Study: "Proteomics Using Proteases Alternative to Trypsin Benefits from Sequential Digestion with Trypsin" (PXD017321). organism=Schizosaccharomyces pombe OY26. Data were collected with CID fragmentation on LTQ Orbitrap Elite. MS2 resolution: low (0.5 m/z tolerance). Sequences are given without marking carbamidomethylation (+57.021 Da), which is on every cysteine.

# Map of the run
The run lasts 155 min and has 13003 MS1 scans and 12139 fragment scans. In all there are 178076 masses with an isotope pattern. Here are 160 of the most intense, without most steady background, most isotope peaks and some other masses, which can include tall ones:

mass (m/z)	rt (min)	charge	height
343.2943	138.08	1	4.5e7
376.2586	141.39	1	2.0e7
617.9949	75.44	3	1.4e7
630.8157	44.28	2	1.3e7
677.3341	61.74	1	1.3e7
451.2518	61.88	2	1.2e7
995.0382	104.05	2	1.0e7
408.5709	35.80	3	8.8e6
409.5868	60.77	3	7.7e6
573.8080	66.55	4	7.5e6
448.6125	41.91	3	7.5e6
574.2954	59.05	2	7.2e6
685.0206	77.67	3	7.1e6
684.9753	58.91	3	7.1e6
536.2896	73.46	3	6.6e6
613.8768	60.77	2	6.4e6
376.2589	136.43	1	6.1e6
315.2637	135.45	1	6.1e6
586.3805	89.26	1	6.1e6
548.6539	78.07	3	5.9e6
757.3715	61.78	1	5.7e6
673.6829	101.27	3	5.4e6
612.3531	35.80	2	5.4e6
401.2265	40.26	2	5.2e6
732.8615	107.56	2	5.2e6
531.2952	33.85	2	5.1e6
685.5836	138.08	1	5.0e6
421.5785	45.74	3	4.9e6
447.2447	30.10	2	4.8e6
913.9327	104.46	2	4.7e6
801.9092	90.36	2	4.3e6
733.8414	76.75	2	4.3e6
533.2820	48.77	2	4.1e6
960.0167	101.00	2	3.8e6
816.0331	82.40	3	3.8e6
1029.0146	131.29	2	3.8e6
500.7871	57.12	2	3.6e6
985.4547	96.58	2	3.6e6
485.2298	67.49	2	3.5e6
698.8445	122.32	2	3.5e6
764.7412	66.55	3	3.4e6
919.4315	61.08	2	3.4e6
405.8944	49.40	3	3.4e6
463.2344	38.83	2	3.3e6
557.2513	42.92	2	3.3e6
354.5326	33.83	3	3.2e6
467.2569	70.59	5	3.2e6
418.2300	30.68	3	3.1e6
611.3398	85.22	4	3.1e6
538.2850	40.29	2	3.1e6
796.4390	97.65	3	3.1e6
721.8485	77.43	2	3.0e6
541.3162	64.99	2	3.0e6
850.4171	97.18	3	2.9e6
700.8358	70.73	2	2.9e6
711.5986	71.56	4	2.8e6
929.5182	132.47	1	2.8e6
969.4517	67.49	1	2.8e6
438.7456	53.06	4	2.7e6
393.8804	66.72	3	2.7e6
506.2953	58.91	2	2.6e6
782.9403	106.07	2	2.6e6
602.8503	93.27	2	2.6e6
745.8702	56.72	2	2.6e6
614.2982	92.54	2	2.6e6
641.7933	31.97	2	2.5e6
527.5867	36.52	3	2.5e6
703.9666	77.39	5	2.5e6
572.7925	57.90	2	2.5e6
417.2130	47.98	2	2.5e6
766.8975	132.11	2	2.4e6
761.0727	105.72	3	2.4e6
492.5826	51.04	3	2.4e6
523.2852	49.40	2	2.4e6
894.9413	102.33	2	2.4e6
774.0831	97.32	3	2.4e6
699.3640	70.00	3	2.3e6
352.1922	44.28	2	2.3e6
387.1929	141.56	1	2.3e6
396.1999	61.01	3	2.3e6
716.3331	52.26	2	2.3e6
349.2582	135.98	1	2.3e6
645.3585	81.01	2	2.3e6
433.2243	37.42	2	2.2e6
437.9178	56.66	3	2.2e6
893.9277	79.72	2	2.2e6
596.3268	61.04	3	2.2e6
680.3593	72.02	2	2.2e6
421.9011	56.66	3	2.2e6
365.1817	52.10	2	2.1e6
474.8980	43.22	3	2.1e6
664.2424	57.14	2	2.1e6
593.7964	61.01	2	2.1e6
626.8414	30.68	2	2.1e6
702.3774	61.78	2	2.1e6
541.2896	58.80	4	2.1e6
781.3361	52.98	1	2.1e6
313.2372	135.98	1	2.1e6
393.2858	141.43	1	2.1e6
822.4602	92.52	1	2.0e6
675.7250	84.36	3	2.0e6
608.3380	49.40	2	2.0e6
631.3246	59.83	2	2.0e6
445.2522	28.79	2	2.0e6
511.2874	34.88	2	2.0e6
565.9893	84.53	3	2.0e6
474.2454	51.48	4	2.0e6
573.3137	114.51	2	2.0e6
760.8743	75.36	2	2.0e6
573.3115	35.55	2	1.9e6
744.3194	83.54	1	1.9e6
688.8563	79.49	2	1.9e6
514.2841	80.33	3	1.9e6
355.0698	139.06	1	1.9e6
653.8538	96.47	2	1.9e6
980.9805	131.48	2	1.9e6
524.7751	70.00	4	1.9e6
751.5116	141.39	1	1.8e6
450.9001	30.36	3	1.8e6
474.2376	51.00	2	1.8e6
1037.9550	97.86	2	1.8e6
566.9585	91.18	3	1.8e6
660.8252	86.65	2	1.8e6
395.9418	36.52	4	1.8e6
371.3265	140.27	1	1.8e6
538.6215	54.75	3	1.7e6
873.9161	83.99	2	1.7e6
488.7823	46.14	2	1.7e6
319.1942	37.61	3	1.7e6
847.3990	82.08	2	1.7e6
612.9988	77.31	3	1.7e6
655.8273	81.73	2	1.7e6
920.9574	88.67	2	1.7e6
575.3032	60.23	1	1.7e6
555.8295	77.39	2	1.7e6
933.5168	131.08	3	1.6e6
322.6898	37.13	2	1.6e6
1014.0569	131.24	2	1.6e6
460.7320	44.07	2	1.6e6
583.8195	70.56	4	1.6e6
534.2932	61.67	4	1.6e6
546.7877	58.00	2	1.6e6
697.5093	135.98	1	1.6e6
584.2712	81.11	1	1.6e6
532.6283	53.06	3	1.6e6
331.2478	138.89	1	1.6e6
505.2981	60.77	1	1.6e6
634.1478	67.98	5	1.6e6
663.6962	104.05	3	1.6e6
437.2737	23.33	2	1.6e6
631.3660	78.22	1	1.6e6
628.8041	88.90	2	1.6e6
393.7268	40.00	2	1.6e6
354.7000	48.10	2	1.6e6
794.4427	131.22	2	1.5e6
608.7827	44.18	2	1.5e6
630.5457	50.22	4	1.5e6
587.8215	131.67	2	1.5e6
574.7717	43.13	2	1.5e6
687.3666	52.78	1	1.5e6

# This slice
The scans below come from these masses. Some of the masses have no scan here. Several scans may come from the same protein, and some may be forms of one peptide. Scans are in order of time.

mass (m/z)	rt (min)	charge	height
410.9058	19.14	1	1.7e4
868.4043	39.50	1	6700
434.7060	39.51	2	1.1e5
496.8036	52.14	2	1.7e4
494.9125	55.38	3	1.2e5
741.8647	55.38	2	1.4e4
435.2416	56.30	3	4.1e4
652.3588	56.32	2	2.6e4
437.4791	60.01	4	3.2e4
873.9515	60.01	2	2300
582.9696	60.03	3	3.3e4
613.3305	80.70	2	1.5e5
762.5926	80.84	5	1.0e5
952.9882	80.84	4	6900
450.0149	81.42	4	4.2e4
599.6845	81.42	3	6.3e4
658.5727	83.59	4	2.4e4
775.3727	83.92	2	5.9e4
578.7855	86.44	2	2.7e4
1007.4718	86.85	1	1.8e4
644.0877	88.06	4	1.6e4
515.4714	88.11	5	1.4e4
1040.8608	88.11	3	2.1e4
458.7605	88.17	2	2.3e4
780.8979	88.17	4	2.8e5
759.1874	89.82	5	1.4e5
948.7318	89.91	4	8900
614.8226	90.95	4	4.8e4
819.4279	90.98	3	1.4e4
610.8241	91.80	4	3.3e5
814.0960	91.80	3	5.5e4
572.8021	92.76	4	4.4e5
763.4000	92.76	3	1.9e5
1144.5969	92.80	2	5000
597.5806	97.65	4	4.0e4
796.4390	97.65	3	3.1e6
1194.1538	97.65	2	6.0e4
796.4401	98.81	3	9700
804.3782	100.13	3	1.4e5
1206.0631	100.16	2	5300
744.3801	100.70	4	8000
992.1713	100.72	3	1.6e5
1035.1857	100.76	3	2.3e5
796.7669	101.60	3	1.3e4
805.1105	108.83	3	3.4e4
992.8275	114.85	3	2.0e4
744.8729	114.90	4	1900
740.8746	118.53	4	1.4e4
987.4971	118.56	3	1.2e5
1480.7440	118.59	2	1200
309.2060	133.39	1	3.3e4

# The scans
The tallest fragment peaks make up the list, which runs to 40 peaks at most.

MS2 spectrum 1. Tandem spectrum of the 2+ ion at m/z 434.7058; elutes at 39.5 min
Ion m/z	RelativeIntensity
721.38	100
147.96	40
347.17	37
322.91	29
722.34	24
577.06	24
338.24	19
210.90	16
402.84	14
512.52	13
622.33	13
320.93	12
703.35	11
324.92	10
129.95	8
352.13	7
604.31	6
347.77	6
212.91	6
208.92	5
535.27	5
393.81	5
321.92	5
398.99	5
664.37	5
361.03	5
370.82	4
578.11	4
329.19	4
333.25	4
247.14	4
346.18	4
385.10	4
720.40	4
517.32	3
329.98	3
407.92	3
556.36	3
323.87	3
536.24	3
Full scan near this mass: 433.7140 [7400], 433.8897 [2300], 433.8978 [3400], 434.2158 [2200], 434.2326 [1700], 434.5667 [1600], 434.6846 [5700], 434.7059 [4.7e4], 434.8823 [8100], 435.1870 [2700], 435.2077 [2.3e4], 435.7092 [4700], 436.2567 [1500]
Peak annotations:
* 147.96 = y1
* 210.90 = b4²⁺
* 247.14 = y2
* 333.25 = b3
* 517.32 = b5-H2O
* 535.27 = b5
* 604.31 = b6-H2O
* 622.33 = b6
* 664.37 = y6
* 703.35 = b7-H2O or y7-H2O
* 721.38 = y7
* 722.34 = y7 13C
Best match: FGKSDSVE (almost certain)
From: NAD-dependent malic enzyme (mae2, P40375)

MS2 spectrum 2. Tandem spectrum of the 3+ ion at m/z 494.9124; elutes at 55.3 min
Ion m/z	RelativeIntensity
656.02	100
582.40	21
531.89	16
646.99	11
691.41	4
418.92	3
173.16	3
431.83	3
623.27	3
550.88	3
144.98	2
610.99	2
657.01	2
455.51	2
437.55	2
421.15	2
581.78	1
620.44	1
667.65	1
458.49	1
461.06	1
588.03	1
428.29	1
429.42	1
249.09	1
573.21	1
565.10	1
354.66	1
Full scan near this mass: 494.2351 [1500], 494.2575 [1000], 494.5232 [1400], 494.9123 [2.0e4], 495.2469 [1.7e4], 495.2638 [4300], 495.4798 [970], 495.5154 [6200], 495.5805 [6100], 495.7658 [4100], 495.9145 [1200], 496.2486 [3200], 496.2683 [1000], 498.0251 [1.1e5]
Peak annotations:
* 144.98 = a2
* 173.16 = b2
* 418.92 = y6²⁺
* 531.89 = y8²⁺
* 582.40 = y9²⁺
* 646.99 = b6 or y10-H2O²⁺
* 656.02 = y10²⁺
* 691.41 = y11²⁺
Best match: TAFTPEERQKFE (almost certain)
From: NAD-dependent malic enzyme (mae2, P40375)

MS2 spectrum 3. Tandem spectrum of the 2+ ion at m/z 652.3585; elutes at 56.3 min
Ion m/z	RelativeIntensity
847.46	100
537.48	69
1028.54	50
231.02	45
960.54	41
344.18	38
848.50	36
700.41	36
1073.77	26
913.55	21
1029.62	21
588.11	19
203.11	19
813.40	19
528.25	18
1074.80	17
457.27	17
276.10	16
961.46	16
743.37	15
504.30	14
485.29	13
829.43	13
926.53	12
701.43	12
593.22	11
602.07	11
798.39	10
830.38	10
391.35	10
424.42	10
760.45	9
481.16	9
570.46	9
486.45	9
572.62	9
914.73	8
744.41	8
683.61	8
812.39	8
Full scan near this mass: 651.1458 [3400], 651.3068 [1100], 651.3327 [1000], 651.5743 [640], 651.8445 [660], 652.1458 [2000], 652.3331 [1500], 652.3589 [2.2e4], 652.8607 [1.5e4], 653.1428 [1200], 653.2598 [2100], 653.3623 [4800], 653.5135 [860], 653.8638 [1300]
Peak annotations:
* 203.11 = a2
* 231.02 = b2
* 276.10 = y2
* 344.18 = b3
* 424.42 = y7²⁺
* 457.27 = b4
* 504.30 = y4
* 537.48 = y9²⁺
* 602.07 = y10²⁺
* 743.37 = y6-NH3
* 744.41 = y6-NH3 13C
* 760.45 = y6
* 829.43 = y7-H2O
* 847.46 = y7
* 848.50 = y7 13C
* 913.55 = b8
* 914.73 = b8 13C
* 960.54 = y8
* 961.46 = y8 13C
* 1028.54 = b9
* 1029.62 = b9 13C
* 1073.77 = y9
* 1074.80 = y9 13C
Best match: TELLSQKLDKE (almost certain)
From: Aspartate aminotransferase, mitochondrial (SPBC725.01, O94320)

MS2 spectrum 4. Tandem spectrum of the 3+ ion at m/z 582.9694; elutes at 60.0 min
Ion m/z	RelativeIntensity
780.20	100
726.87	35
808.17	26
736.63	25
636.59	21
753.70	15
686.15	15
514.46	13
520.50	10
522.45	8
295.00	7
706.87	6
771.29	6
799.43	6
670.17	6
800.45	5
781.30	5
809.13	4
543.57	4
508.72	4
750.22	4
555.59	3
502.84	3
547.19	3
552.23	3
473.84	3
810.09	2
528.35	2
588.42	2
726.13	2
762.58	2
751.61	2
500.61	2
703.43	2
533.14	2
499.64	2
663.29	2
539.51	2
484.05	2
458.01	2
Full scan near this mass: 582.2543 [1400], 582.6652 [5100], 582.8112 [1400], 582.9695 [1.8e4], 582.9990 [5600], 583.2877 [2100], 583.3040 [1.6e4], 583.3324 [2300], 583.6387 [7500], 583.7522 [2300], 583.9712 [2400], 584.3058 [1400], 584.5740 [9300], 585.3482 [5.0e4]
Peak annotations:
* 473.84 = y8²⁺
* 520.50 = y14³⁺
* 522.45 = y9²⁺
* 588.42 = y5
* 636.59 = y11²⁺
* 686.15 = y12²⁺
* 703.43 = y6
* 736.63 = y13²⁺ or b14²⁺
* 780.20 = y14²⁺
Best match: GMSTVDLPKDDAKLKE (almost certain)
From: NAD-dependent malic enzyme (mae2, P40375)

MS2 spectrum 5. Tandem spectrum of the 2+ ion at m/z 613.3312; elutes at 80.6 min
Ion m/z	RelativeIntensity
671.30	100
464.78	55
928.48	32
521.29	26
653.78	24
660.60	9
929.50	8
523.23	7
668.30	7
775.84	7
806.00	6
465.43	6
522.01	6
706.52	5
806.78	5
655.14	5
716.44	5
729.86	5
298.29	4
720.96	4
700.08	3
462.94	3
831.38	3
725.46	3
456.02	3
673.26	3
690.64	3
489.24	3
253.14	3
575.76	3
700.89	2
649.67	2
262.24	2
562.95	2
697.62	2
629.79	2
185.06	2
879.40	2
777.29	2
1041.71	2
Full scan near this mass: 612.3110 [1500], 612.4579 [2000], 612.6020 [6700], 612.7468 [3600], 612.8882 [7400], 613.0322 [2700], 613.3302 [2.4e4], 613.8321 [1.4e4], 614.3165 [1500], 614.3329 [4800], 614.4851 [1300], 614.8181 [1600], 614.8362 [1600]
Peak annotations:
* 185.06 = b2
* 298.29 = b3
* 464.78 = y8²⁺
* 489.24 = y4
* 521.29 = y9²⁺
* 716.44 = y6
* 831.38 = y7
* 928.48 = y8
* 929.50 = y8 13C
Best match: ALLPDLNNARE (highly likely)
From: NAD-dependent malic enzyme (mae2, P40375)

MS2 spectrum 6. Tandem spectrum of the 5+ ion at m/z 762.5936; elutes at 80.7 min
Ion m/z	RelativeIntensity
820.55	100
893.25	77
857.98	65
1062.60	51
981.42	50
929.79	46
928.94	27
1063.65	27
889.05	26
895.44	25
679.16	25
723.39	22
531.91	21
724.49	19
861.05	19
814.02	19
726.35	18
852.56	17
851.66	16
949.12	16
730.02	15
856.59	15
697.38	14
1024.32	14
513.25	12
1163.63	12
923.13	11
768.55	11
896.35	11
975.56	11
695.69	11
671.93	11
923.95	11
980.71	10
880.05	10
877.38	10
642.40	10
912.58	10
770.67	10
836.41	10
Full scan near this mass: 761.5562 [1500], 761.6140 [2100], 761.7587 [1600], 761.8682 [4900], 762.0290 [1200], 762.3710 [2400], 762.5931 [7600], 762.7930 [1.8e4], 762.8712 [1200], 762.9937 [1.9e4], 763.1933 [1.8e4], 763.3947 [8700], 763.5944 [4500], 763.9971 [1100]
Peak annotations:
* 513.25 = b4-H2O or b9²⁺
* 531.91 = y8²⁺
* 723.39 = b6-H2O
* 836.41 = y6
* 949.12 = b25³⁺
* 1062.60 = y8
* 1063.65 = y8 13C
* 1163.63 = y9
Best match: QIECPLKGVTLLNSPRYNKDTAFTPEERQKFE (highly likely)
From: NAD-dependent malic enzyme (mae2, P40375)

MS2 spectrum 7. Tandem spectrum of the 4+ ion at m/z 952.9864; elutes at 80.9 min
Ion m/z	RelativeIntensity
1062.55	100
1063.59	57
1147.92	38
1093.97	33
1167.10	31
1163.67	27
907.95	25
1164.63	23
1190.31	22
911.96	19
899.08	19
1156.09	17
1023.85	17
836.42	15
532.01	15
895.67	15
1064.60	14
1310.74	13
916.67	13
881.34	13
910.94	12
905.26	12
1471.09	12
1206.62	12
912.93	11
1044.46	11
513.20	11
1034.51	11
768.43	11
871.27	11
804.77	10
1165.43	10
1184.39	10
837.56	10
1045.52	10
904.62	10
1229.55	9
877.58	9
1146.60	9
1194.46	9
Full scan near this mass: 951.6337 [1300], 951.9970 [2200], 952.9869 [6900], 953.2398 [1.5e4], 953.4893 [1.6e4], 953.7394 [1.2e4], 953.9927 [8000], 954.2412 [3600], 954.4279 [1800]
Same neutral mass as scan 6, at another charge and at about the same time. The peaks in common include that scan's y6, y8, y8²⁺ and y9.
Peak annotations:
* 513.20 = b4-H2O or b9²⁺
* 532.01 = y8²⁺
* 836.42 = y6
* 837.56 = y6 13C
* 916.67 = b24³⁺
* 1023.85 = y26³⁺
* 1062.55 = y8
* 1063.59 = y8 13C
* 1093.97 = y28³⁺
* 1146.60 = y9-NH3
* 1163.67 = y9
* 1164.63 = y9 13C
* 1190.31 = y30³⁺
* 1229.55 = y20²⁺
* 1310.74 = y10
* 1471.09 = y25²⁺
Best match: QIECPLKGVTLLNSPRYNKDTAFTPEERQKFE (highly likely)
From: NAD-dependent malic enzyme (mae2, P40375)

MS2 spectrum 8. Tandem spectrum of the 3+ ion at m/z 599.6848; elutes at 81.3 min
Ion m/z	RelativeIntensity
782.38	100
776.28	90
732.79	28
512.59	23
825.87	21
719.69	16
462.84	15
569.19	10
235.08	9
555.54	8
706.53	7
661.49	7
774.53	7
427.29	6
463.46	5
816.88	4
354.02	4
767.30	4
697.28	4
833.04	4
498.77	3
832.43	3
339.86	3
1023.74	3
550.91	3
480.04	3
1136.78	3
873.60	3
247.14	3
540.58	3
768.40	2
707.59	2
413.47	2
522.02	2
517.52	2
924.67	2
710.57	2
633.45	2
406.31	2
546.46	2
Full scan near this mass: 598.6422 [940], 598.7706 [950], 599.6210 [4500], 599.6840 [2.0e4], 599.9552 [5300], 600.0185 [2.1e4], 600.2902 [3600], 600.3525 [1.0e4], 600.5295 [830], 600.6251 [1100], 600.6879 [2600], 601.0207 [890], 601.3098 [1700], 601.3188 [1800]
Peak annotations:
* 235.08 = y2
* 427.29 = b7²⁺
* 462.84 = b8²⁺
* 512.59 = b9²⁺
* 546.46 = y10²⁺
* 569.19 = b10²⁺
* 661.49 = y6
* 706.53 = b6
* 707.59 = b6 13C
* 732.79 = b13²⁺
* 774.53 = y7
* 782.38 = b14²⁺
* 825.87 = b15²⁺
* 873.60 = y8
* 924.67 = b8
* 1023.74 = b9
* 1136.78 = b10
Best match: ISRHIVFAVLKQAVSE (almost certain)
From: NAD-dependent malic enzyme (mae2, P40375)

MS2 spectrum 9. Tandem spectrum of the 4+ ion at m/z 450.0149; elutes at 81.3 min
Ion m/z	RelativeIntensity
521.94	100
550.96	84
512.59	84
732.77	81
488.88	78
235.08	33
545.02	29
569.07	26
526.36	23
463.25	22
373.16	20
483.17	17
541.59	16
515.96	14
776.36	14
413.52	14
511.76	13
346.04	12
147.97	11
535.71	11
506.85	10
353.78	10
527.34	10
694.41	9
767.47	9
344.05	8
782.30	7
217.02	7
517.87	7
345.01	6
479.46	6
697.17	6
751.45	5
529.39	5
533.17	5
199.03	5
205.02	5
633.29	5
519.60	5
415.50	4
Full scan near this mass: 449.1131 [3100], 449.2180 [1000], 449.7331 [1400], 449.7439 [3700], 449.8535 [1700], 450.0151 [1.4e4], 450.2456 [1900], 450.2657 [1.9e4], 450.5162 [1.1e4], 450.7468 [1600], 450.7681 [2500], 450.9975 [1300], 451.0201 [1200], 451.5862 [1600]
Same neutral mass as scan 8, at another charge and at about the same time. Recurring here: scan 8's b8²⁺, b9²⁺, b10²⁺, b13²⁺, b14²⁺ and y2.
Peak annotations:
* 147.97 = y1
* 217.02 = y2-H2O
* 235.08 = y2
* 353.78 = b6²⁺
* 463.25 = b8²⁺
* 488.88 = b13³⁺
* 512.59 = b9²⁺
* 521.94 = b14³⁺
* 550.96 = b15³⁺
* 569.07 = b10²⁺
* 633.29 = b11²⁺
* 697.17 = b12²⁺
* 732.77 = b13²⁺
* 782.30 = b14²⁺
Best match: ISRHIVFAVLKQAVSE (almost certain)
From: NAD-dependent malic enzyme (mae2, P40375)

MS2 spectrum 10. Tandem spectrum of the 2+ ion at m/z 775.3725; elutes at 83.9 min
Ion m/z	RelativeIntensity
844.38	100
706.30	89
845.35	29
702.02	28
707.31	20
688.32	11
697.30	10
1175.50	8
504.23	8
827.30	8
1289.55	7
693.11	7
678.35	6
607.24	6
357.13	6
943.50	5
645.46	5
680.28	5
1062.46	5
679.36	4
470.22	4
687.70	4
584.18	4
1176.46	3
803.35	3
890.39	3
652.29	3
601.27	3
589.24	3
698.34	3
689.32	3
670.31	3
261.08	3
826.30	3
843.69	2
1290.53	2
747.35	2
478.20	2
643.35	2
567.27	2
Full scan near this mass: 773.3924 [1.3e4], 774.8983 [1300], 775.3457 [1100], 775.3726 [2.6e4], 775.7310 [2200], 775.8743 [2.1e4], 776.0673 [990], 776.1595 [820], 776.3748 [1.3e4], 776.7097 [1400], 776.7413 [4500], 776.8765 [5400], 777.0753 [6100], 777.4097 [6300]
Peak annotations:
* 261.08 = y2
* 357.13 = y3-H2O
* 470.22 = y4-H2O
* 478.20 = b4
* 589.24 = b5-H2O
* 607.24 = b5
* 643.35 = y6-NH3
* 678.35 = a6
* 688.32 = b6-H2O
* 702.02 = b13²⁺
* 706.30 = b6
* 707.31 = b6 13C
* 747.35 = y7
* 803.35 = b7
* 826.30 = y8-H2O
* 827.30 = y8-NH3
* 844.38 = y8
* 845.35 = y8 13C
* 890.39 = b8
* 943.50 = y9
* 1062.46 = b10
* 1175.50 = b11
* 1176.46 = b11 13C
* 1289.55 = b12
* 1290.53 = b12 13C
Best match: SDFKEVPSGDINLE (almost certain)
From: NAD-dependent malic enzyme (mae2, P40375)

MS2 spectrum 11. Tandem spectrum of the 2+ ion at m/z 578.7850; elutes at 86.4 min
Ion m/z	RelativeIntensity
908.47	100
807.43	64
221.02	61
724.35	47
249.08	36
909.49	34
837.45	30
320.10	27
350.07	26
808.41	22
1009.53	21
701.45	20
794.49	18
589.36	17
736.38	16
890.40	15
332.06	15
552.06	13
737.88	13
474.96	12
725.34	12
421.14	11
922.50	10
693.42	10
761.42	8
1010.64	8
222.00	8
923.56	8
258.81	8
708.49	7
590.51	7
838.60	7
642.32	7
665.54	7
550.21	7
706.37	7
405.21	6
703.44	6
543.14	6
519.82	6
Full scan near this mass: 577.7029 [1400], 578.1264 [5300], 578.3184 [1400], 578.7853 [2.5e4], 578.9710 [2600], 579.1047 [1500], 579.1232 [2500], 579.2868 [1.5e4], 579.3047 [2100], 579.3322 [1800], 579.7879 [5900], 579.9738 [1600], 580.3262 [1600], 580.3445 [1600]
Peak annotations: none
Best match: unknown

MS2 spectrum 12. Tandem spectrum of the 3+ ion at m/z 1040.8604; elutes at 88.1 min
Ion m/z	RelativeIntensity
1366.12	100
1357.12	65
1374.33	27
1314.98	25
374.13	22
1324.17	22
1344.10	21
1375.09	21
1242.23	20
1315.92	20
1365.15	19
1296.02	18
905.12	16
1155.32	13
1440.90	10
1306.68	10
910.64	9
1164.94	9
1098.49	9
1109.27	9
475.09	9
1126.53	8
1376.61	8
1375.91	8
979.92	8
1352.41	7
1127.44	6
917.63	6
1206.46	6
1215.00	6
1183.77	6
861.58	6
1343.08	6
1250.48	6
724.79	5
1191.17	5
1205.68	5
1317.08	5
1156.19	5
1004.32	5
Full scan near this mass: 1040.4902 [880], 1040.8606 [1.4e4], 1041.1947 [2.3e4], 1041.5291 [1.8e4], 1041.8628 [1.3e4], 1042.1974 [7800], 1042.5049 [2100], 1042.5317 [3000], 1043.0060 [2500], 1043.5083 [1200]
Peak annotations:
* 374.13 = y3
* 475.09 = y4
* 724.79 = b13-H2O²⁺
* 917.63 = y24³⁺
* 1098.49 = y19²⁺ or a10
* 1126.53 = b10 or y20²⁺
* 1155.32 = b20-H2O²⁺
* 1205.68 = b21-H2O²⁺
* 1215.00 = b21²⁺
* 1250.48 = b22²⁺
* 1296.02 = y23²⁺
* 1324.17 = b23²⁺
* 1365.15 = b24-H2O²⁺
* 1374.33 = b24²⁺
Best match: QIECPLKGVTLLNSPRYNKDTAFTPEE (highly likely)
From: NAD-dependent malic enzyme (mae2, P40375)

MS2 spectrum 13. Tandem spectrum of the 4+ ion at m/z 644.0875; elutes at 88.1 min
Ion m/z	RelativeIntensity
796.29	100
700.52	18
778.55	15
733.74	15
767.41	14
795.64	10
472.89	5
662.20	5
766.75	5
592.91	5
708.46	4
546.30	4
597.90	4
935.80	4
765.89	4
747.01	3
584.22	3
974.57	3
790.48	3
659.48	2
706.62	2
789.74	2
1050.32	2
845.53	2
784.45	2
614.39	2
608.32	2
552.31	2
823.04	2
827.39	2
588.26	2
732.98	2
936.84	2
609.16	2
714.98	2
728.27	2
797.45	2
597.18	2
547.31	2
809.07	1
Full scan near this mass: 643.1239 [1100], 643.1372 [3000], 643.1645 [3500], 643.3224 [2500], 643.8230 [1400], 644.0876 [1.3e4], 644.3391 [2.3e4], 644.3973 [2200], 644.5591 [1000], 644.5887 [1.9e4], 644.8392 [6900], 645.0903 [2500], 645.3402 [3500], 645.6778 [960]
Peak annotations:
* 546.30 = y4
* 547.31 = y4 13C
* 659.48 = y5
* 700.52 = y17³⁺
* 845.53 = y6
* 935.80 = y15²⁺
* 974.57 = y7
Best match: GMSTVDLPKDDAKLKEWIIERE (almost certain)
From: NAD-dependent malic enzyme (mae2, P40375)

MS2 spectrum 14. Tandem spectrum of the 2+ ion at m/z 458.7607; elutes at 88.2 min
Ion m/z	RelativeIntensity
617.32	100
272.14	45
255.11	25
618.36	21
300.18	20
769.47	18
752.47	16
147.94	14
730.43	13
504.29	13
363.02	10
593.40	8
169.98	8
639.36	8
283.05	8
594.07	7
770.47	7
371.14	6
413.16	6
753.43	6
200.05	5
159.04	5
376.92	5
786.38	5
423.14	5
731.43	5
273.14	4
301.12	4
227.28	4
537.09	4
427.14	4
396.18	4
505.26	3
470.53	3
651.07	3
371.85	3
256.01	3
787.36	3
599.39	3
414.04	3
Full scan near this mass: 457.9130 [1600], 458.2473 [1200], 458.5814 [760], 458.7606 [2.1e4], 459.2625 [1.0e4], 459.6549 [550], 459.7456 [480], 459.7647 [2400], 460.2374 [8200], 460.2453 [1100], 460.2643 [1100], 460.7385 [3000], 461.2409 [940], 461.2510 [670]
Peak annotations:
* 147.94 = y1
* 272.14 = a2
* 300.18 = b2
* 413.16 = b3
* 504.29 = y4
* 505.26 = y4 13C
* 599.39 = y5-H2O
* 617.32 = y5
* 618.36 = y5 13C
* 639.36 = b5-NH3
* 730.43 = y6
* 731.43 = y6 13C
* 752.47 = b6-NH3
* 753.43 = b6-NH3 13C
* 769.47 = b6
* 770.47 = b6 13C
Best match: WLLKDIE (almost certain)
From: Uncharacterized pyrophosphatase/phosphodiesterase C725.05c (SPBC725.05c, O94323)

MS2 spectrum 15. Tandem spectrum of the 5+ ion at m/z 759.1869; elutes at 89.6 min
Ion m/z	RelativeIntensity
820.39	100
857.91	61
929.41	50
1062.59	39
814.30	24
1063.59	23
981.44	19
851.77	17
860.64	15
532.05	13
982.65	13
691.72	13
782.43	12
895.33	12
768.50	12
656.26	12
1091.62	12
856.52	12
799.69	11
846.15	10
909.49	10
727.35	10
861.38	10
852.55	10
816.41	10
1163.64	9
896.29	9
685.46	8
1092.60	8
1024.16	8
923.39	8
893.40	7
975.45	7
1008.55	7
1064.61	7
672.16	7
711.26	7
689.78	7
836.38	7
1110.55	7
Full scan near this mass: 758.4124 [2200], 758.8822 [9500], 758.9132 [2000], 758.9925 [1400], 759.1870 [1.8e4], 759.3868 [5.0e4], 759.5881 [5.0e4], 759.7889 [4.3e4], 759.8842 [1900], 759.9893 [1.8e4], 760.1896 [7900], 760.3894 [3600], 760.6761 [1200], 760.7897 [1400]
Compared with scan 7, the neutral mass is about 17.02 Da lighter. The peaks in common include that scan's y6, y8, y8²⁺ and y9.
Peak annotations:
* 532.05 = y8²⁺
* 691.72 = y11²⁺
* 799.69 = y13²⁺
* 836.38 = y6
* 857.91 = y21³⁺
* 895.33 = y22³⁺ or b16²⁺
* 909.49 = b8
* 1008.55 = b9
* 1062.59 = y8
* 1063.59 = y8 13C
* 1091.62 = b10-H2O
* 1163.64 = y9
Best match: [-17.0265]-QIECPLKGVTLLNSPRYNKDTAFTPEERQKFE (highly likely)
From: NAD-dependent malic enzyme (mae2, P40375)

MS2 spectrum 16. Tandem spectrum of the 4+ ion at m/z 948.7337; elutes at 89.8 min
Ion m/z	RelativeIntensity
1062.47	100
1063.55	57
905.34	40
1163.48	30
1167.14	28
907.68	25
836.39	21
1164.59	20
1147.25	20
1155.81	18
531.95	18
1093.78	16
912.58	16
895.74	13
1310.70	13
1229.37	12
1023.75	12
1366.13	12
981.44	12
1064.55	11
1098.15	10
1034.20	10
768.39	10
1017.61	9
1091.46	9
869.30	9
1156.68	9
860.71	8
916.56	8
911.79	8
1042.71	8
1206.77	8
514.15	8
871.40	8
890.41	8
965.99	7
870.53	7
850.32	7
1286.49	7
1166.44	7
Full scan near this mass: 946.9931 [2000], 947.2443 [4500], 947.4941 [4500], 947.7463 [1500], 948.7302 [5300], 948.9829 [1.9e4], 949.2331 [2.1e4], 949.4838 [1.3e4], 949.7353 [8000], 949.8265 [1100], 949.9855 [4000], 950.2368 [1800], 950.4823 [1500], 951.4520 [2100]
The same neutral mass as scan 15, at another charge and at about the same time. Recurring here: that scan's y6, y8, y8²⁺ and y9.
Peak annotations:
* 514.15 = b4
* 531.95 = y8²⁺
* 836.39 = y6
* 895.74 = b16²⁺
* 1034.20 = b18²⁺
* 1062.47 = y8
* 1063.55 = y8 13C
* 1091.46 = b10-H2O
* 1093.78 = y28³⁺
* 1098.15 = b19²⁺
* 1155.81 = b20²⁺
* 1163.48 = y9
* 1164.59 = y9 13C
* 1229.37 = y20²⁺
* 1310.70 = y10
* 1366.13 = b24²⁺
Best match: [-17.0265]-QIECPLKGVTLLNSPRYNKDTAFTPEERQKFE (highly likely)
From: NAD-dependent malic enzyme (mae2, P40375)

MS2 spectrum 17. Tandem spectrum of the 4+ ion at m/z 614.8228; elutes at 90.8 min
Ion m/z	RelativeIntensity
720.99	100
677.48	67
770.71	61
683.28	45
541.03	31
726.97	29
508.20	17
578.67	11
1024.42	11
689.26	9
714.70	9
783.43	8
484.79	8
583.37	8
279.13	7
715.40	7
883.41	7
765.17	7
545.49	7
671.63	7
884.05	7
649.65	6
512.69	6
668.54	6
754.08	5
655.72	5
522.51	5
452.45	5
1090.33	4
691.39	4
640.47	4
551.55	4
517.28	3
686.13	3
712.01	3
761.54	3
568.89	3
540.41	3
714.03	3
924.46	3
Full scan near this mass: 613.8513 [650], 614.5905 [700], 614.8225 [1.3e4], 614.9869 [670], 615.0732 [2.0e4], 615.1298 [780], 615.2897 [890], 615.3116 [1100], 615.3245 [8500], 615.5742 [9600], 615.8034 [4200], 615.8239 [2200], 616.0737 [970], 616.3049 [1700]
Peak annotations:
* 279.13 = y2
* 677.48 = b11²⁺
* 689.26 = b18³⁺
* 691.39 = y6
* 770.71 = y20³⁺ or b20³⁺
* 783.43 = b13²⁺
* 883.41 = b15²⁺
* 1024.42 = b18-H2O²⁺ or b18-NH3²⁺
Best match: M[+15.9949]SKHVERPIIFPISNPTTLME (highly likely)
From: NAD-dependent malic enzyme (mae2, P40375)

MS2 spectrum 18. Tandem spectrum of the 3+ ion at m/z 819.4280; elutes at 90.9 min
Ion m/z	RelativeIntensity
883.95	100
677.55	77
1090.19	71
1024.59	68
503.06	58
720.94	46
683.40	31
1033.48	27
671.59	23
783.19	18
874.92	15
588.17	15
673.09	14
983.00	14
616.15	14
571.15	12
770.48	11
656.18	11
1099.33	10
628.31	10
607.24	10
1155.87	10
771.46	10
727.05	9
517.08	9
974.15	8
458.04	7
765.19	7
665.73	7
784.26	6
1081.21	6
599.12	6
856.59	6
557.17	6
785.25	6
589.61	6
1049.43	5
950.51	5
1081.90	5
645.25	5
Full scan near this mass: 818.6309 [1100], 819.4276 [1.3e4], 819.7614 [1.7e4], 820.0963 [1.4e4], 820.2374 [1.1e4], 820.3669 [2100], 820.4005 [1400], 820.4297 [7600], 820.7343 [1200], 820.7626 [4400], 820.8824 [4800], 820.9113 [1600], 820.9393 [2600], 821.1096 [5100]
Peak annotations:
* 589.61 = b15³⁺
* 599.12 = b5
* 677.55 = b11²⁺
* 770.48 = y20³⁺ or b20³⁺
* 783.19 = b13²⁺
* 874.92 = b15-NH3²⁺ or b15-H2O²⁺
* 883.95 = b15²⁺
* 983.00 = b17²⁺
* 1033.48 = b18²⁺
Best match: M[+15.9949]SKHVERPIIFPISNPTTLME (highly likely)
From: NAD-dependent malic enzyme (mae2, P40375)

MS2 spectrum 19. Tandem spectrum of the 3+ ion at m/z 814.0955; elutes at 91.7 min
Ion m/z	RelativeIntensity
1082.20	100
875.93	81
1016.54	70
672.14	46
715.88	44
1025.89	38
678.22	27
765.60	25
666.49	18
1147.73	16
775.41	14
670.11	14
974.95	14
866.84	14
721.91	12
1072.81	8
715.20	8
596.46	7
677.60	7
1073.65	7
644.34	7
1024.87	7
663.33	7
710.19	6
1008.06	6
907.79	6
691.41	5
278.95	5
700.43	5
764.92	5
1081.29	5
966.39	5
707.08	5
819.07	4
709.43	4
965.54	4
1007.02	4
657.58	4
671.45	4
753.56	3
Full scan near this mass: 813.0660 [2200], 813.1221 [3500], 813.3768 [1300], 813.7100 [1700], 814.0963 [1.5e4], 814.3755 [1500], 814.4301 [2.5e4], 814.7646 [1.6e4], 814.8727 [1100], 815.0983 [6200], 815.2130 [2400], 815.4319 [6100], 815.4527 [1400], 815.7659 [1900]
Relative to scan 17, the neutral mass is about 16.00 Da lighter. Recurring here: scan 17's y2 and y6. Moved by the same mass, divided by the ion's charge: that scan's b13²⁺ to 775.41.
Peak annotations:
* 278.95 = y2
* 596.46 = b10²⁺
* 670.11 = b11²⁺
* 691.41 = y6
* 709.43 = b12-H2O²⁺
* 775.41 = b13²⁺
* 866.84 = b15-H2O²⁺ or b15-NH3²⁺
* 875.93 = b15²⁺
* 965.54 = b8
* 974.95 = b17²⁺
* 1016.54 = b18-H2O²⁺ or b18-NH3²⁺
* 1072.81 = b19-H2O²⁺
Best match: MSKHVERPIIFPISNPTTLME (highly likely)
From: NAD-dependent malic enzyme (mae2, P40375)

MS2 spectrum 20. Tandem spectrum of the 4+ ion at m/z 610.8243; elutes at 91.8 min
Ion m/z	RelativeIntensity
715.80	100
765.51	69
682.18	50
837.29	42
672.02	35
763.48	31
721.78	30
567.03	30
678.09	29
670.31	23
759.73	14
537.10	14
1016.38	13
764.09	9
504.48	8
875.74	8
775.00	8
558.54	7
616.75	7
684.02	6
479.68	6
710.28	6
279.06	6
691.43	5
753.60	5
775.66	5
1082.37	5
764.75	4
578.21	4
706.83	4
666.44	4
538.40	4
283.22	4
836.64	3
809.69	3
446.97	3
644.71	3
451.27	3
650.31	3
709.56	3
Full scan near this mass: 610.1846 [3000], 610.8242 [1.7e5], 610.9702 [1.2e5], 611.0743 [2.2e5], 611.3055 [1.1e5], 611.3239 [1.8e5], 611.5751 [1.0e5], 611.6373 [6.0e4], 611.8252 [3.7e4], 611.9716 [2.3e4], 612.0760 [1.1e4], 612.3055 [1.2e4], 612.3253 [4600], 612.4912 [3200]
Same neutral mass as scan 19, in a different charge state and at about the same time. Shared peaks include that scan's b11²⁺, b13²⁺, b15²⁺, y2 and y6.
Peak annotations:
* 279.06 = y2
* 670.31 = b11²⁺
* 678.09 = b18-H2O³⁺ or b18-NH3³⁺
* 691.43 = y6
* 709.56 = b12-H2O²⁺
* 721.78 = b19³⁺
* 765.51 = b20³⁺
* 775.00 = b13²⁺
* 875.74 = b15²⁺
Best match: MSKHVERPIIFPISNPTTLME (highly likely)
From: NAD-dependent malic enzyme (mae2, P40375)

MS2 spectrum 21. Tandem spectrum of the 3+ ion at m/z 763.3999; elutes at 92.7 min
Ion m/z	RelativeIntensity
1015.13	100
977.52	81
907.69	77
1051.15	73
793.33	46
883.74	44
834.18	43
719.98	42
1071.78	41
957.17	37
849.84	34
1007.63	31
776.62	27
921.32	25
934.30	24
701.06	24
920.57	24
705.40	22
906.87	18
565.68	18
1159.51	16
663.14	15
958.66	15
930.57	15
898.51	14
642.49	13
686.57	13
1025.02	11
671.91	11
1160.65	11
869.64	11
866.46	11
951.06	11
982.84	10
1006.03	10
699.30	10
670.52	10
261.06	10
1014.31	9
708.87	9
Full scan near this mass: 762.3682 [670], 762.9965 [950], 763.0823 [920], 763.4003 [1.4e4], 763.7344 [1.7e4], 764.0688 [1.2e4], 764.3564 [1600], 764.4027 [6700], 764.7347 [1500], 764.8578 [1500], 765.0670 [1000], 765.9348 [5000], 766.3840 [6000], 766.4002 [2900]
Compared with scan 4, the neutral mass is about 541.29 Da heavier. Shifted by that mass, divided by the ion's charge: scan 4's y9²⁺ to 793.33 (y13²⁺ here), y11²⁺ to 906.87 (y15²⁺ here), y14³⁺ to 701.06 (y18³⁺ here).
Peak annotations:
* 261.06 = y2
* 565.68 = y9²⁺
* 701.06 = y18³⁺
* 793.33 = y13²⁺
* 849.84 = y14²⁺
* 906.87 = y15²⁺
* 930.57 = y7
* 1159.51 = b11
* 1160.65 = b11 13C
Best match: GMSTVDLPKDDAKLKEWIIE (highly likely)
From: NAD-dependent malic enzyme (mae2, P40375)

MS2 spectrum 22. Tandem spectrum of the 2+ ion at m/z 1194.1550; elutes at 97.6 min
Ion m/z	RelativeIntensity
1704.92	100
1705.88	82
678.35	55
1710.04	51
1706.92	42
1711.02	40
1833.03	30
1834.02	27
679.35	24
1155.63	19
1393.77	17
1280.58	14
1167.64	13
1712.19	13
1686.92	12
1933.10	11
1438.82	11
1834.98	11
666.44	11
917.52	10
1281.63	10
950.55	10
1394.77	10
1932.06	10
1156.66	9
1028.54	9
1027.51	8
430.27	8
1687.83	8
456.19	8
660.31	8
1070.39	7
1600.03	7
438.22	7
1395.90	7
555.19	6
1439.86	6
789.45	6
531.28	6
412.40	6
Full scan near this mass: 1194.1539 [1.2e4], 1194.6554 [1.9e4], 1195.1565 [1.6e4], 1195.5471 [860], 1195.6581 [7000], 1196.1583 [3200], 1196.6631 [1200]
Peak annotations:
* 438.22 = b5-H2O
* 456.19 = b5
* 660.31 = y6-H2O
* 666.44 = b7-NH3
* 678.35 = y6
* 679.35 = y6 13C
* 789.45 = y7-NH3
* 950.55 = y9
* 1070.39 = b21²⁺
* 1167.64 = y11
* 1280.58 = y12
* 1281.63 = y12 13C
* 1393.77 = y13
* 1394.77 = y13 13C
* 1686.92 = y16-H2O
* 1704.92 = y16
* 1705.88 = y16 13C
* 1710.04 = b17
* 1711.02 = b17 13C
* 1833.03 = y17
* 1834.02 = y17 13C
* 1932.06 = y18
* 1933.10 = y18 13C
Best match: SAIALVKPTILLGCSGQPGKFTE (highly likely)
From: NAD-dependent malic enzyme (mae2, P40375)

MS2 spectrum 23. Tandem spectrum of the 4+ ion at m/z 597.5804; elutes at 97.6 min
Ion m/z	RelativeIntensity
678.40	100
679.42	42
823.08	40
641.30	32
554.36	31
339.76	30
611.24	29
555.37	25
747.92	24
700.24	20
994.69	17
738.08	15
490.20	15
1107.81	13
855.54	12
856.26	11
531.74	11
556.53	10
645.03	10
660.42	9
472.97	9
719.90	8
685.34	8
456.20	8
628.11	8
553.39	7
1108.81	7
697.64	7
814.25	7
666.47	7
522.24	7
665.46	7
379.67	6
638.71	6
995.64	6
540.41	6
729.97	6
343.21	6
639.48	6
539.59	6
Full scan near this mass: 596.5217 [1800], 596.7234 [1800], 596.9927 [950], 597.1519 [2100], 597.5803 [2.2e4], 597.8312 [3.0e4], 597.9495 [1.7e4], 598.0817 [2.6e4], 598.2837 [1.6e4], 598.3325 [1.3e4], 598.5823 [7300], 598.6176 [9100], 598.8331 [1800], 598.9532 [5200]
Peak annotations:
* 339.76 = y6²⁺
* 343.21 = b4
* 456.20 = b5
* 554.36 = b11²⁺
* 611.24 = b12²⁺
* 641.30 = y12²⁺
* 645.03 = y18³⁺
* 660.42 = y6-H2O
* 665.46 = b7-H2O
* 666.47 = b7-NH3
* 678.40 = y6
* 679.42 = y6 13C
* 697.64 = y13²⁺
* 719.90 = b14²⁺
* 855.54 = b17²⁺
* 994.69 = b10
* 995.64 = b10 13C
* 1107.81 = b11
* 1108.81 = b11 13C
Best match: SAIALVKPTILLGCSGQPGKFTE (highly likely)
From: NAD-dependent malic enzyme (mae2, P40375)

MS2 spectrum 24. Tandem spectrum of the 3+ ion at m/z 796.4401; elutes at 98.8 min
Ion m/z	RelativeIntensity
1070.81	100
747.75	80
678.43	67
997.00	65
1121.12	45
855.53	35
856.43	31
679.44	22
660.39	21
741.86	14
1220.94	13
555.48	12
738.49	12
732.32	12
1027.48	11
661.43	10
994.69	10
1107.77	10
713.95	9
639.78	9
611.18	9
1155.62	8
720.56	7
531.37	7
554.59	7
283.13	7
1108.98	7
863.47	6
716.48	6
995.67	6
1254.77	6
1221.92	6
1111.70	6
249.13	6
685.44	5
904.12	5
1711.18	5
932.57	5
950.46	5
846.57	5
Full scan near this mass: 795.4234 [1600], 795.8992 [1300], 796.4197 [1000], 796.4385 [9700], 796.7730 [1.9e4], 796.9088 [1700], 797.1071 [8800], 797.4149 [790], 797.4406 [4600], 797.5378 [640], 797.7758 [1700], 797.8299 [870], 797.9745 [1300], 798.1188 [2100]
The same neutral mass as scan 23, in a different charge state. The peaks in common include that scan's b10, b11, b11²⁺, b12²⁺, b17²⁺ and y6.
Peak annotations:
* 249.13 = y2
* 554.59 = b11²⁺
* 555.48 = b6
* 611.18 = b12²⁺
* 639.78 = b13²⁺
* 660.39 = y6-H2O
* 678.43 = y6
* 679.44 = y6 13C
* 713.95 = b21³⁺
* 741.86 = b22-H2O³⁺ or b22-NH3³⁺
* 747.75 = b22³⁺
* 855.53 = b17²⁺
* 863.47 = y8
* 904.12 = b18²⁺
* 950.46 = y9
* 994.69 = b10
* 995.67 = b10 13C
* 997.00 = b20²⁺
* 1107.77 = b11
* 1111.70 = b22-H2O²⁺
* 1121.12 = b22²⁺
* 1220.94 = b12
* 1221.92 = b12 13C
Best match: SAIALVKPTILLGCSGQPGKFTE (almost certain)
From: NAD-dependent malic enzyme (mae2, P40375)

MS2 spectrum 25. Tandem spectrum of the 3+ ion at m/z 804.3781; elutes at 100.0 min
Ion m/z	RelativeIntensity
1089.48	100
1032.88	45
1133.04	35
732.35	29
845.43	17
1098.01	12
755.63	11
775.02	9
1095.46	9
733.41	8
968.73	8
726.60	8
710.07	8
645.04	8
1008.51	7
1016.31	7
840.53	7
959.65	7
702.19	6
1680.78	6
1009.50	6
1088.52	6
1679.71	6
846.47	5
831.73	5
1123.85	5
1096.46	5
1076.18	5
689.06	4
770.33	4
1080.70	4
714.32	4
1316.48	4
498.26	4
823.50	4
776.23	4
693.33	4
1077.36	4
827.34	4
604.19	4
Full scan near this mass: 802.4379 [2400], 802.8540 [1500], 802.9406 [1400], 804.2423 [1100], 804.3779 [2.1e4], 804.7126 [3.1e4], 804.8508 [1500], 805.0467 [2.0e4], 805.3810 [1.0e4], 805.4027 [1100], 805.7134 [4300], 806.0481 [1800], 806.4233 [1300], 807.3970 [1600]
Peak annotations:
* 604.19 = y5
* 693.33 = b12-H2O²⁺
* 702.19 = b12²⁺
* 714.32 = y6-H2O
* 732.35 = y6
* 733.41 = y6 13C
* 755.63 = b19³⁺
* 775.02 = b13-H2O²⁺
* 827.34 = y7-H2O
* 840.53 = b14²⁺
* 845.43 = y7
* 846.47 = y7 13C
* 968.73 = b16²⁺
* 1008.51 = y8
* 1009.50 = y8 13C
* 1032.88 = b17²⁺
* 1089.48 = b18²⁺
* 1095.46 = y9
* 1096.46 = y9 13C
* 1098.01 = y18²⁺
* 1316.48 = b11
* 1679.71 = b14
* 1680.78 = b14 13C
Best match: GCYLDIDHNDLSYIKQQLSE (almost certain)
From: NAD-dependent malic enzyme (mae2, P40375)

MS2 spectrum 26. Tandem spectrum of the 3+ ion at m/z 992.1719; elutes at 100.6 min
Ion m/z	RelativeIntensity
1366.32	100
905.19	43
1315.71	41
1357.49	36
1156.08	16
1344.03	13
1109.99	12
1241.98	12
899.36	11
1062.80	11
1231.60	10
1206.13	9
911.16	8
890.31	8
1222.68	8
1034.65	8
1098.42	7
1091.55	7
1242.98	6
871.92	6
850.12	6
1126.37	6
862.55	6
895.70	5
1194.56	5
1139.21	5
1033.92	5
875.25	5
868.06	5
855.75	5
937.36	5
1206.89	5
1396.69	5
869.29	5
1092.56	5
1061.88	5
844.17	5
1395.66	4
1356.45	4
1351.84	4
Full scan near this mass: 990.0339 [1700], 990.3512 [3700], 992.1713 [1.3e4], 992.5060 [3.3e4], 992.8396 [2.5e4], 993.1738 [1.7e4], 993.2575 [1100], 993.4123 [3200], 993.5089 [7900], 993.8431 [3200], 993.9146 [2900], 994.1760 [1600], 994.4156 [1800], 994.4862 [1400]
Peak annotations:
* 890.31 = y8-H2O
* 895.70 = b16²⁺
* 911.16 = b24³⁺
* 1091.55 = b10-H2O
* 1126.37 = y20²⁺
* 1156.08 = b20²⁺
* 1206.13 = b21²⁺
* 1222.68 = b11
* 1231.60 = y22²⁺
* 1241.98 = b22²⁺
Best match: [-17.0265]-QIECPLKGVTLLNSPRYNKDTAFTPE (highly likely)
From: NAD-dependent malic enzyme (mae2, P40375)

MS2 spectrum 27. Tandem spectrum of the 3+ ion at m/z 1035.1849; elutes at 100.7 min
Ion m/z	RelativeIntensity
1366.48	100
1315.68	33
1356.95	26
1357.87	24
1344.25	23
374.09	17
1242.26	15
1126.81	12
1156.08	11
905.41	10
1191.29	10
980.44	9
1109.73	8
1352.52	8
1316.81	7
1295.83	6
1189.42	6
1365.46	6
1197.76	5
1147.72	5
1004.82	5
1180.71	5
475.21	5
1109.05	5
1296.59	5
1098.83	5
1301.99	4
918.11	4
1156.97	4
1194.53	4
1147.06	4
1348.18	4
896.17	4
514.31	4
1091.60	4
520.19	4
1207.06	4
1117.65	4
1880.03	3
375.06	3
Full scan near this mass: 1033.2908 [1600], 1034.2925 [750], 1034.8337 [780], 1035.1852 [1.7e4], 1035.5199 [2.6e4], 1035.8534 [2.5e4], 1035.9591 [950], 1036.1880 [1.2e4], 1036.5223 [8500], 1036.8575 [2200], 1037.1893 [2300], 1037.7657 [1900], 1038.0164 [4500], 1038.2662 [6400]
Compared with scan 12, this peptide measures about 17.03 Da lighter. Recurring here: that scan's y3, y4 and y23²⁺.
Peak annotations:
* 374.09 = y3
* 375.06 = y3 13C
* 475.21 = y4
* 514.31 = b4
* 980.44 = a9 or b26-H2O³⁺
* 1091.60 = b10-H2O
* 1109.73 = b10
* 1117.65 = y20-H2O²⁺
* 1126.81 = y20²⁺
* 1156.08 = b20²⁺
* 1295.83 = y23²⁺
* 1356.95 = b24-H2O²⁺
Best match: [-17.0265]-QIECPLKGVTLLNSPRYNKDTAFTPEE (about even)
From: NAD-dependent malic enzyme (mae2, P40375), if the peptide is right

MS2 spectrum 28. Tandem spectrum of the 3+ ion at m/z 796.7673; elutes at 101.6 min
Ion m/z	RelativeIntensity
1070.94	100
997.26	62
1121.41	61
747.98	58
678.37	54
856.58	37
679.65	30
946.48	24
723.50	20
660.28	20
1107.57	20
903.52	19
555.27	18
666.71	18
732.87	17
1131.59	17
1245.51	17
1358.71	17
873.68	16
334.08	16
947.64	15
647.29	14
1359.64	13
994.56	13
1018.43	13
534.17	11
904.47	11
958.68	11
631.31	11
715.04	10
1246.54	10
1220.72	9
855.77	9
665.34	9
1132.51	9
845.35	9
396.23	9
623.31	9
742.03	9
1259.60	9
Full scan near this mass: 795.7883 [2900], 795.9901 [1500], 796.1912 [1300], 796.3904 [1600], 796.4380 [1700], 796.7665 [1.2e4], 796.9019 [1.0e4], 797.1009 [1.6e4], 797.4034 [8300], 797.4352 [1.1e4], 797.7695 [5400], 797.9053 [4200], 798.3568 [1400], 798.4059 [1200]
Against scan 24, this peptide measures about 0.98 Da heavier. The peaks in common include scan 24's b10, b11, b12, b17²⁺, b20²⁺, b22²⁺, b22³⁺ and y6.
Peak annotations:
* 396.23 = y3
* 555.27 = b6
* 660.28 = y6-H2O
* 665.34 = b7-H2O or b20³⁺
* 678.37 = y6
* 747.98 = b22³⁺
* 855.77 = b17²⁺
* 994.56 = b10
* 997.26 = b20²⁺
* 1070.94 = b21²⁺
* 1107.57 = b11
* 1121.41 = b22²⁺
* 1220.72 = b12
Best match: SAIALVKPTILLGCSGQ[+0.9840]PGKFTE (more likely than not)
From: NAD-dependent malic enzyme (mae2, P40375), if the peptide is right

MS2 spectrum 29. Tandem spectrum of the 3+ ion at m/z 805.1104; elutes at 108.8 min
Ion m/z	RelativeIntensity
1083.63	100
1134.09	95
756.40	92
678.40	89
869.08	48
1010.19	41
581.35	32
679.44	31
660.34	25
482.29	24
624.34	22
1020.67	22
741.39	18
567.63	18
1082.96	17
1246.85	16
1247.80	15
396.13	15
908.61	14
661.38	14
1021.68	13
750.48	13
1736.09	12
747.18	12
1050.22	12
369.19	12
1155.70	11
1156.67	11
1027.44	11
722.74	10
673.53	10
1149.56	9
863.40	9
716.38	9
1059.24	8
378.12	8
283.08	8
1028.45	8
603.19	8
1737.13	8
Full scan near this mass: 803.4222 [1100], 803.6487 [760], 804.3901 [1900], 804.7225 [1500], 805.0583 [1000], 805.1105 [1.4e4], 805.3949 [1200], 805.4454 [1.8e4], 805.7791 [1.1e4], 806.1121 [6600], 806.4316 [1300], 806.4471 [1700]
Peak annotations:
* 369.19 = b4
* 378.12 = y3-H2O
* 396.13 = y3
* 482.29 = b5
* 567.63 = b11²⁺
* 581.35 = y5
* 624.34 = b12²⁺
* 660.34 = y6-H2O
* 673.53 = b20³⁺
* 678.40 = y6
* 679.44 = y6 13C
* 722.74 = b21³⁺
* 756.40 = b22³⁺
* 863.40 = y8
* 1020.67 = b10
* 1021.68 = b10 13C
* 1082.96 = b21²⁺
* 1134.09 = b22²⁺
* 1149.56 = y11-H2O
* 1246.85 = b12
* 1247.80 = b12 13C
* 1736.09 = b17
* 1737.13 = b17 13C
Best match: [+26.0157]-SAIALVKPTILLGCSGQPGKFTE (less likely)
From: NAD-dependent malic enzyme (mae2, P40375), if the peptide is right

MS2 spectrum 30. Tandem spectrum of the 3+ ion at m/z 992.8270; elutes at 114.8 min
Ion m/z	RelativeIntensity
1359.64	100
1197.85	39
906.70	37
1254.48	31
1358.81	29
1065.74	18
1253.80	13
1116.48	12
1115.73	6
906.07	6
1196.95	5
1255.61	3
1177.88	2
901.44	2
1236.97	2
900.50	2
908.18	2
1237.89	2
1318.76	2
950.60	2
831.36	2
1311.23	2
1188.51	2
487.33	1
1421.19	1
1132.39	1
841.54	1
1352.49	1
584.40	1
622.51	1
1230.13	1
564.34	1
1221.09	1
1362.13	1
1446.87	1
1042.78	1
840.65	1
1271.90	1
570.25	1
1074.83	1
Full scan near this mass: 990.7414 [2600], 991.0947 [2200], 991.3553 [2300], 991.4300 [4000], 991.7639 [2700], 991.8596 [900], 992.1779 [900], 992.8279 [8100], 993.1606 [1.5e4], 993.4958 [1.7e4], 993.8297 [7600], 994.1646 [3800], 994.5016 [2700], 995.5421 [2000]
Peak annotations:
* 901.44 = y15²⁺
* 1115.73 = y19²⁺
* 1116.48 = b20-H2O²⁺
* 1196.95 = y20²⁺
* 1253.80 = y21²⁺
* 1358.81 = y23²⁺
Best match: M[+15.9949]IPIIYTPTEGDAIKQFSDIYRYPE (highly likely)
From: NAD-dependent malic enzyme (mae2, P40375)

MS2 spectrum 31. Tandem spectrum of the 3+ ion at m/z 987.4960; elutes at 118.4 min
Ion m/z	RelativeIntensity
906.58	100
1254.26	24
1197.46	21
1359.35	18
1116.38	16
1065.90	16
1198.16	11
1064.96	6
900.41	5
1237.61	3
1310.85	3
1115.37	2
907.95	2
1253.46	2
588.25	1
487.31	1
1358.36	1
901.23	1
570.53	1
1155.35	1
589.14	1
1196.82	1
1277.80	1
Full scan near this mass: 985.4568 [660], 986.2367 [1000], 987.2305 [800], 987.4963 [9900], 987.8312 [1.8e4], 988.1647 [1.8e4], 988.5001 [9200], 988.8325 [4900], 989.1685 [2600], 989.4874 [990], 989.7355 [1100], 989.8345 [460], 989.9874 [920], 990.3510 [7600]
Peak annotations:
* 906.58 = b23³⁺ or y23³⁺
* 1064.96 = y18²⁺
* 1115.37 = y19²⁺
* 1197.46 = y20²⁺
Best match: MIPIIYTPTEGDAIKQFSDIYRYPE (highly likely)
From: NAD-dependent malic enzyme (mae2, P40375)

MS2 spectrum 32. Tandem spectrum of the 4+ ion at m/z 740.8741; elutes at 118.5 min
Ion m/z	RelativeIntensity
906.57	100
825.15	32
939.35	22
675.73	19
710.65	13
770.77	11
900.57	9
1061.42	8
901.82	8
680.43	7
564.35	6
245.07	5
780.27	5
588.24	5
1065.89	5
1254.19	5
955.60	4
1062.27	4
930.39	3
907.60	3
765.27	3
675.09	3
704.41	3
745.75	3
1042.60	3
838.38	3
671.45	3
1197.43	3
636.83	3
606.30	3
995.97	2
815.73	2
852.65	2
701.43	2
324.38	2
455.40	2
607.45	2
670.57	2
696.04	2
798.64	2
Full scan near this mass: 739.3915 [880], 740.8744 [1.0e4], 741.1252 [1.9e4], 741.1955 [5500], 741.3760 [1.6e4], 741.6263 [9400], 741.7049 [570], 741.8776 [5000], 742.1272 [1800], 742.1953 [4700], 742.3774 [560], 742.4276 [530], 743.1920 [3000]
Peak annotations:
* 324.38 = b3-H2O
* 455.40 = b4
* 564.35 = y4
* 710.65 = y18³⁺
* 770.77 = y12-H2O²⁺
* 780.27 = y12²⁺
* 815.73 = y13²⁺
* 906.57 = y23³⁺ or b23³⁺
* 955.60 = y7
* 1042.60 = y8
* 1061.42 = b19²⁺
* 1197.43 = y20²⁺
Best match: MIPIIYTPTEGDAIKQFSDIYRYPE (almost certain)
From: NAD-dependent malic enzyme (mae2, P40375)

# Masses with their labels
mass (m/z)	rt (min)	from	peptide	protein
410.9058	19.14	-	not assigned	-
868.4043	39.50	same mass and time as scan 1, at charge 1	FGKSDSVE	mae2
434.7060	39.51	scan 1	FGKSDSVE	mae2
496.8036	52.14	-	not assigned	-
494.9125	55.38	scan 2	TAFTPEERQKFE	mae2
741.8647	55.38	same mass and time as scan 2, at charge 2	TAFTPEERQKFE	mae2
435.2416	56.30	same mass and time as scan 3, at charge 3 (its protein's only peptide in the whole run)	TELLSQKLDKE	SPBC725.01 (rests on one peptide)
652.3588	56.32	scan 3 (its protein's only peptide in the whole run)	TELLSQKLDKE	SPBC725.01 (rests on one peptide)
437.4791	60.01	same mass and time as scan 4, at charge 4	GMSTVDLPKDDAKLKE	mae2
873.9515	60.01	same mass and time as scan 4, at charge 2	GMSTVDLPKDDAKLKE	mae2
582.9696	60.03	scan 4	GMSTVDLPKDDAKLKE	mae2
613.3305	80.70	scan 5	ALLPDLNNARE	mae2
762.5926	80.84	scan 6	QIECPLKGVTLLNSPRYNKDTAFTPEERQKFE	mae2
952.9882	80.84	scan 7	QIECPLKGVTLLNSPRYNKDTAFTPEERQKFE	mae2
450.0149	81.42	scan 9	ISRHIVFAVLKQAVSE	mae2
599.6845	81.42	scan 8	ISRHIVFAVLKQAVSE	mae2
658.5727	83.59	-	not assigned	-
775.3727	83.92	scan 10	SDFKEVPSGDINLE	mae2
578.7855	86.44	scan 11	not assigned	-
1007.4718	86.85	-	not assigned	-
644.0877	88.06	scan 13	GMSTVDLPKDDAKLKEWIIERE	mae2
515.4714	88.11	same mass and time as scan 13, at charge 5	GMSTVDLPKDDAKLKEWIIERE	mae2
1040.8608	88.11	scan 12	QIECPLKGVTLLNSPRYNKDTAFTPEE	mae2
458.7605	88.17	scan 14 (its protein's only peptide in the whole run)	WLLKDIE	SPBC725.05c (rests on one peptide)
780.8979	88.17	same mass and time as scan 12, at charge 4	QIECPLKGVTLLNSPRYNKDTAFTPEE	mae2
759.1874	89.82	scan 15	[-17.0265]-QIECPLKGVTLLNSPRYNKDTAFTPEERQKFE	mae2
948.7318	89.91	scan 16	[-17.0265]-QIECPLKGVTLLNSPRYNKDTAFTPEERQKFE	mae2
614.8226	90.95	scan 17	M[+15.9949]SKHVERPIIFPISNPTTLME	mae2
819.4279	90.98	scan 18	M[+15.9949]SKHVERPIIFPISNPTTLME	mae2
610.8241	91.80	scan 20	MSKHVERPIIFPISNPTTLME	mae2
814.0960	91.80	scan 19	MSKHVERPIIFPISNPTTLME	mae2
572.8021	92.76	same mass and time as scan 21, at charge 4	GMSTVDLPKDDAKLKEWIIE	mae2
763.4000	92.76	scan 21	GMSTVDLPKDDAKLKEWIIE	mae2
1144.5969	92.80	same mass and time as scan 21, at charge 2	GMSTVDLPKDDAKLKEWIIE	mae2
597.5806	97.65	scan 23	SAIALVKPTILLGCSGQPGKFTE	mae2
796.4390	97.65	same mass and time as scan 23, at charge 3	SAIALVKPTILLGCSGQPGKFTE	mae2
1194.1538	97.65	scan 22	SAIALVKPTILLGCSGQPGKFTE	mae2
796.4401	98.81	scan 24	SAIALVKPTILLGCSGQPGKFTE	mae2
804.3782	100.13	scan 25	GCYLDIDHNDLSYIKQQLSE	mae2
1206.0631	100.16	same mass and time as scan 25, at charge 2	GCYLDIDHNDLSYIKQQLSE	mae2
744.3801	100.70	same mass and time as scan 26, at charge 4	[-17.0265]-QIECPLKGVTLLNSPRYNKDTAFTPE	mae2
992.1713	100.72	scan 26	[-17.0265]-QIECPLKGVTLLNSPRYNKDTAFTPE	mae2
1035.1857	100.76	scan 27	[-17.0265]-QIECPLKGVTLLNSPRYNKDTAFTPEE (uncertain)	mae2, if the peptide is right
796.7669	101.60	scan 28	SAIALVKPTILLGCSGQ[+0.9840]PGKFTE (uncertain)	mae2, if the peptide is right
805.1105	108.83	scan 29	[+26.0157]-SAIALVKPTILLGCSGQPGKFTE (only a guess)	mae2, if the peptide is right
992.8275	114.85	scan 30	M[+15.9949]IPIIYTPTEGDAIKQFSDIYRYPE	mae2
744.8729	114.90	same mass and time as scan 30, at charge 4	M[+15.9949]IPIIYTPTEGDAIKQFSDIYRYPE	mae2
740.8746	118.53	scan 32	MIPIIYTPTEGDAIKQFSDIYRYPE	mae2
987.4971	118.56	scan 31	MIPIIYTPTEGDAIKQFSDIYRYPE	mae2
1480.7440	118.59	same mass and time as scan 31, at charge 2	MIPIIYTPTEGDAIKQFSDIYRYPE	mae2
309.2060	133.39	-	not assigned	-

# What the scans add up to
- Scans 1, 2, 4, 5, 6, 7, 8, 9, 10, 12, 13, 15, 16, 17, 18, 19, 20, 21, 22, 23, 24, 25, 26, 30, 31 and 32: 15 peptides of NAD-dependent malic enzyme (mae2, P40375). These scans cover residues 8-39, 98-150, 363-399, 405-425 and 508-556 of its 565 residues. Scans 27, 28 and 29 may belong here too.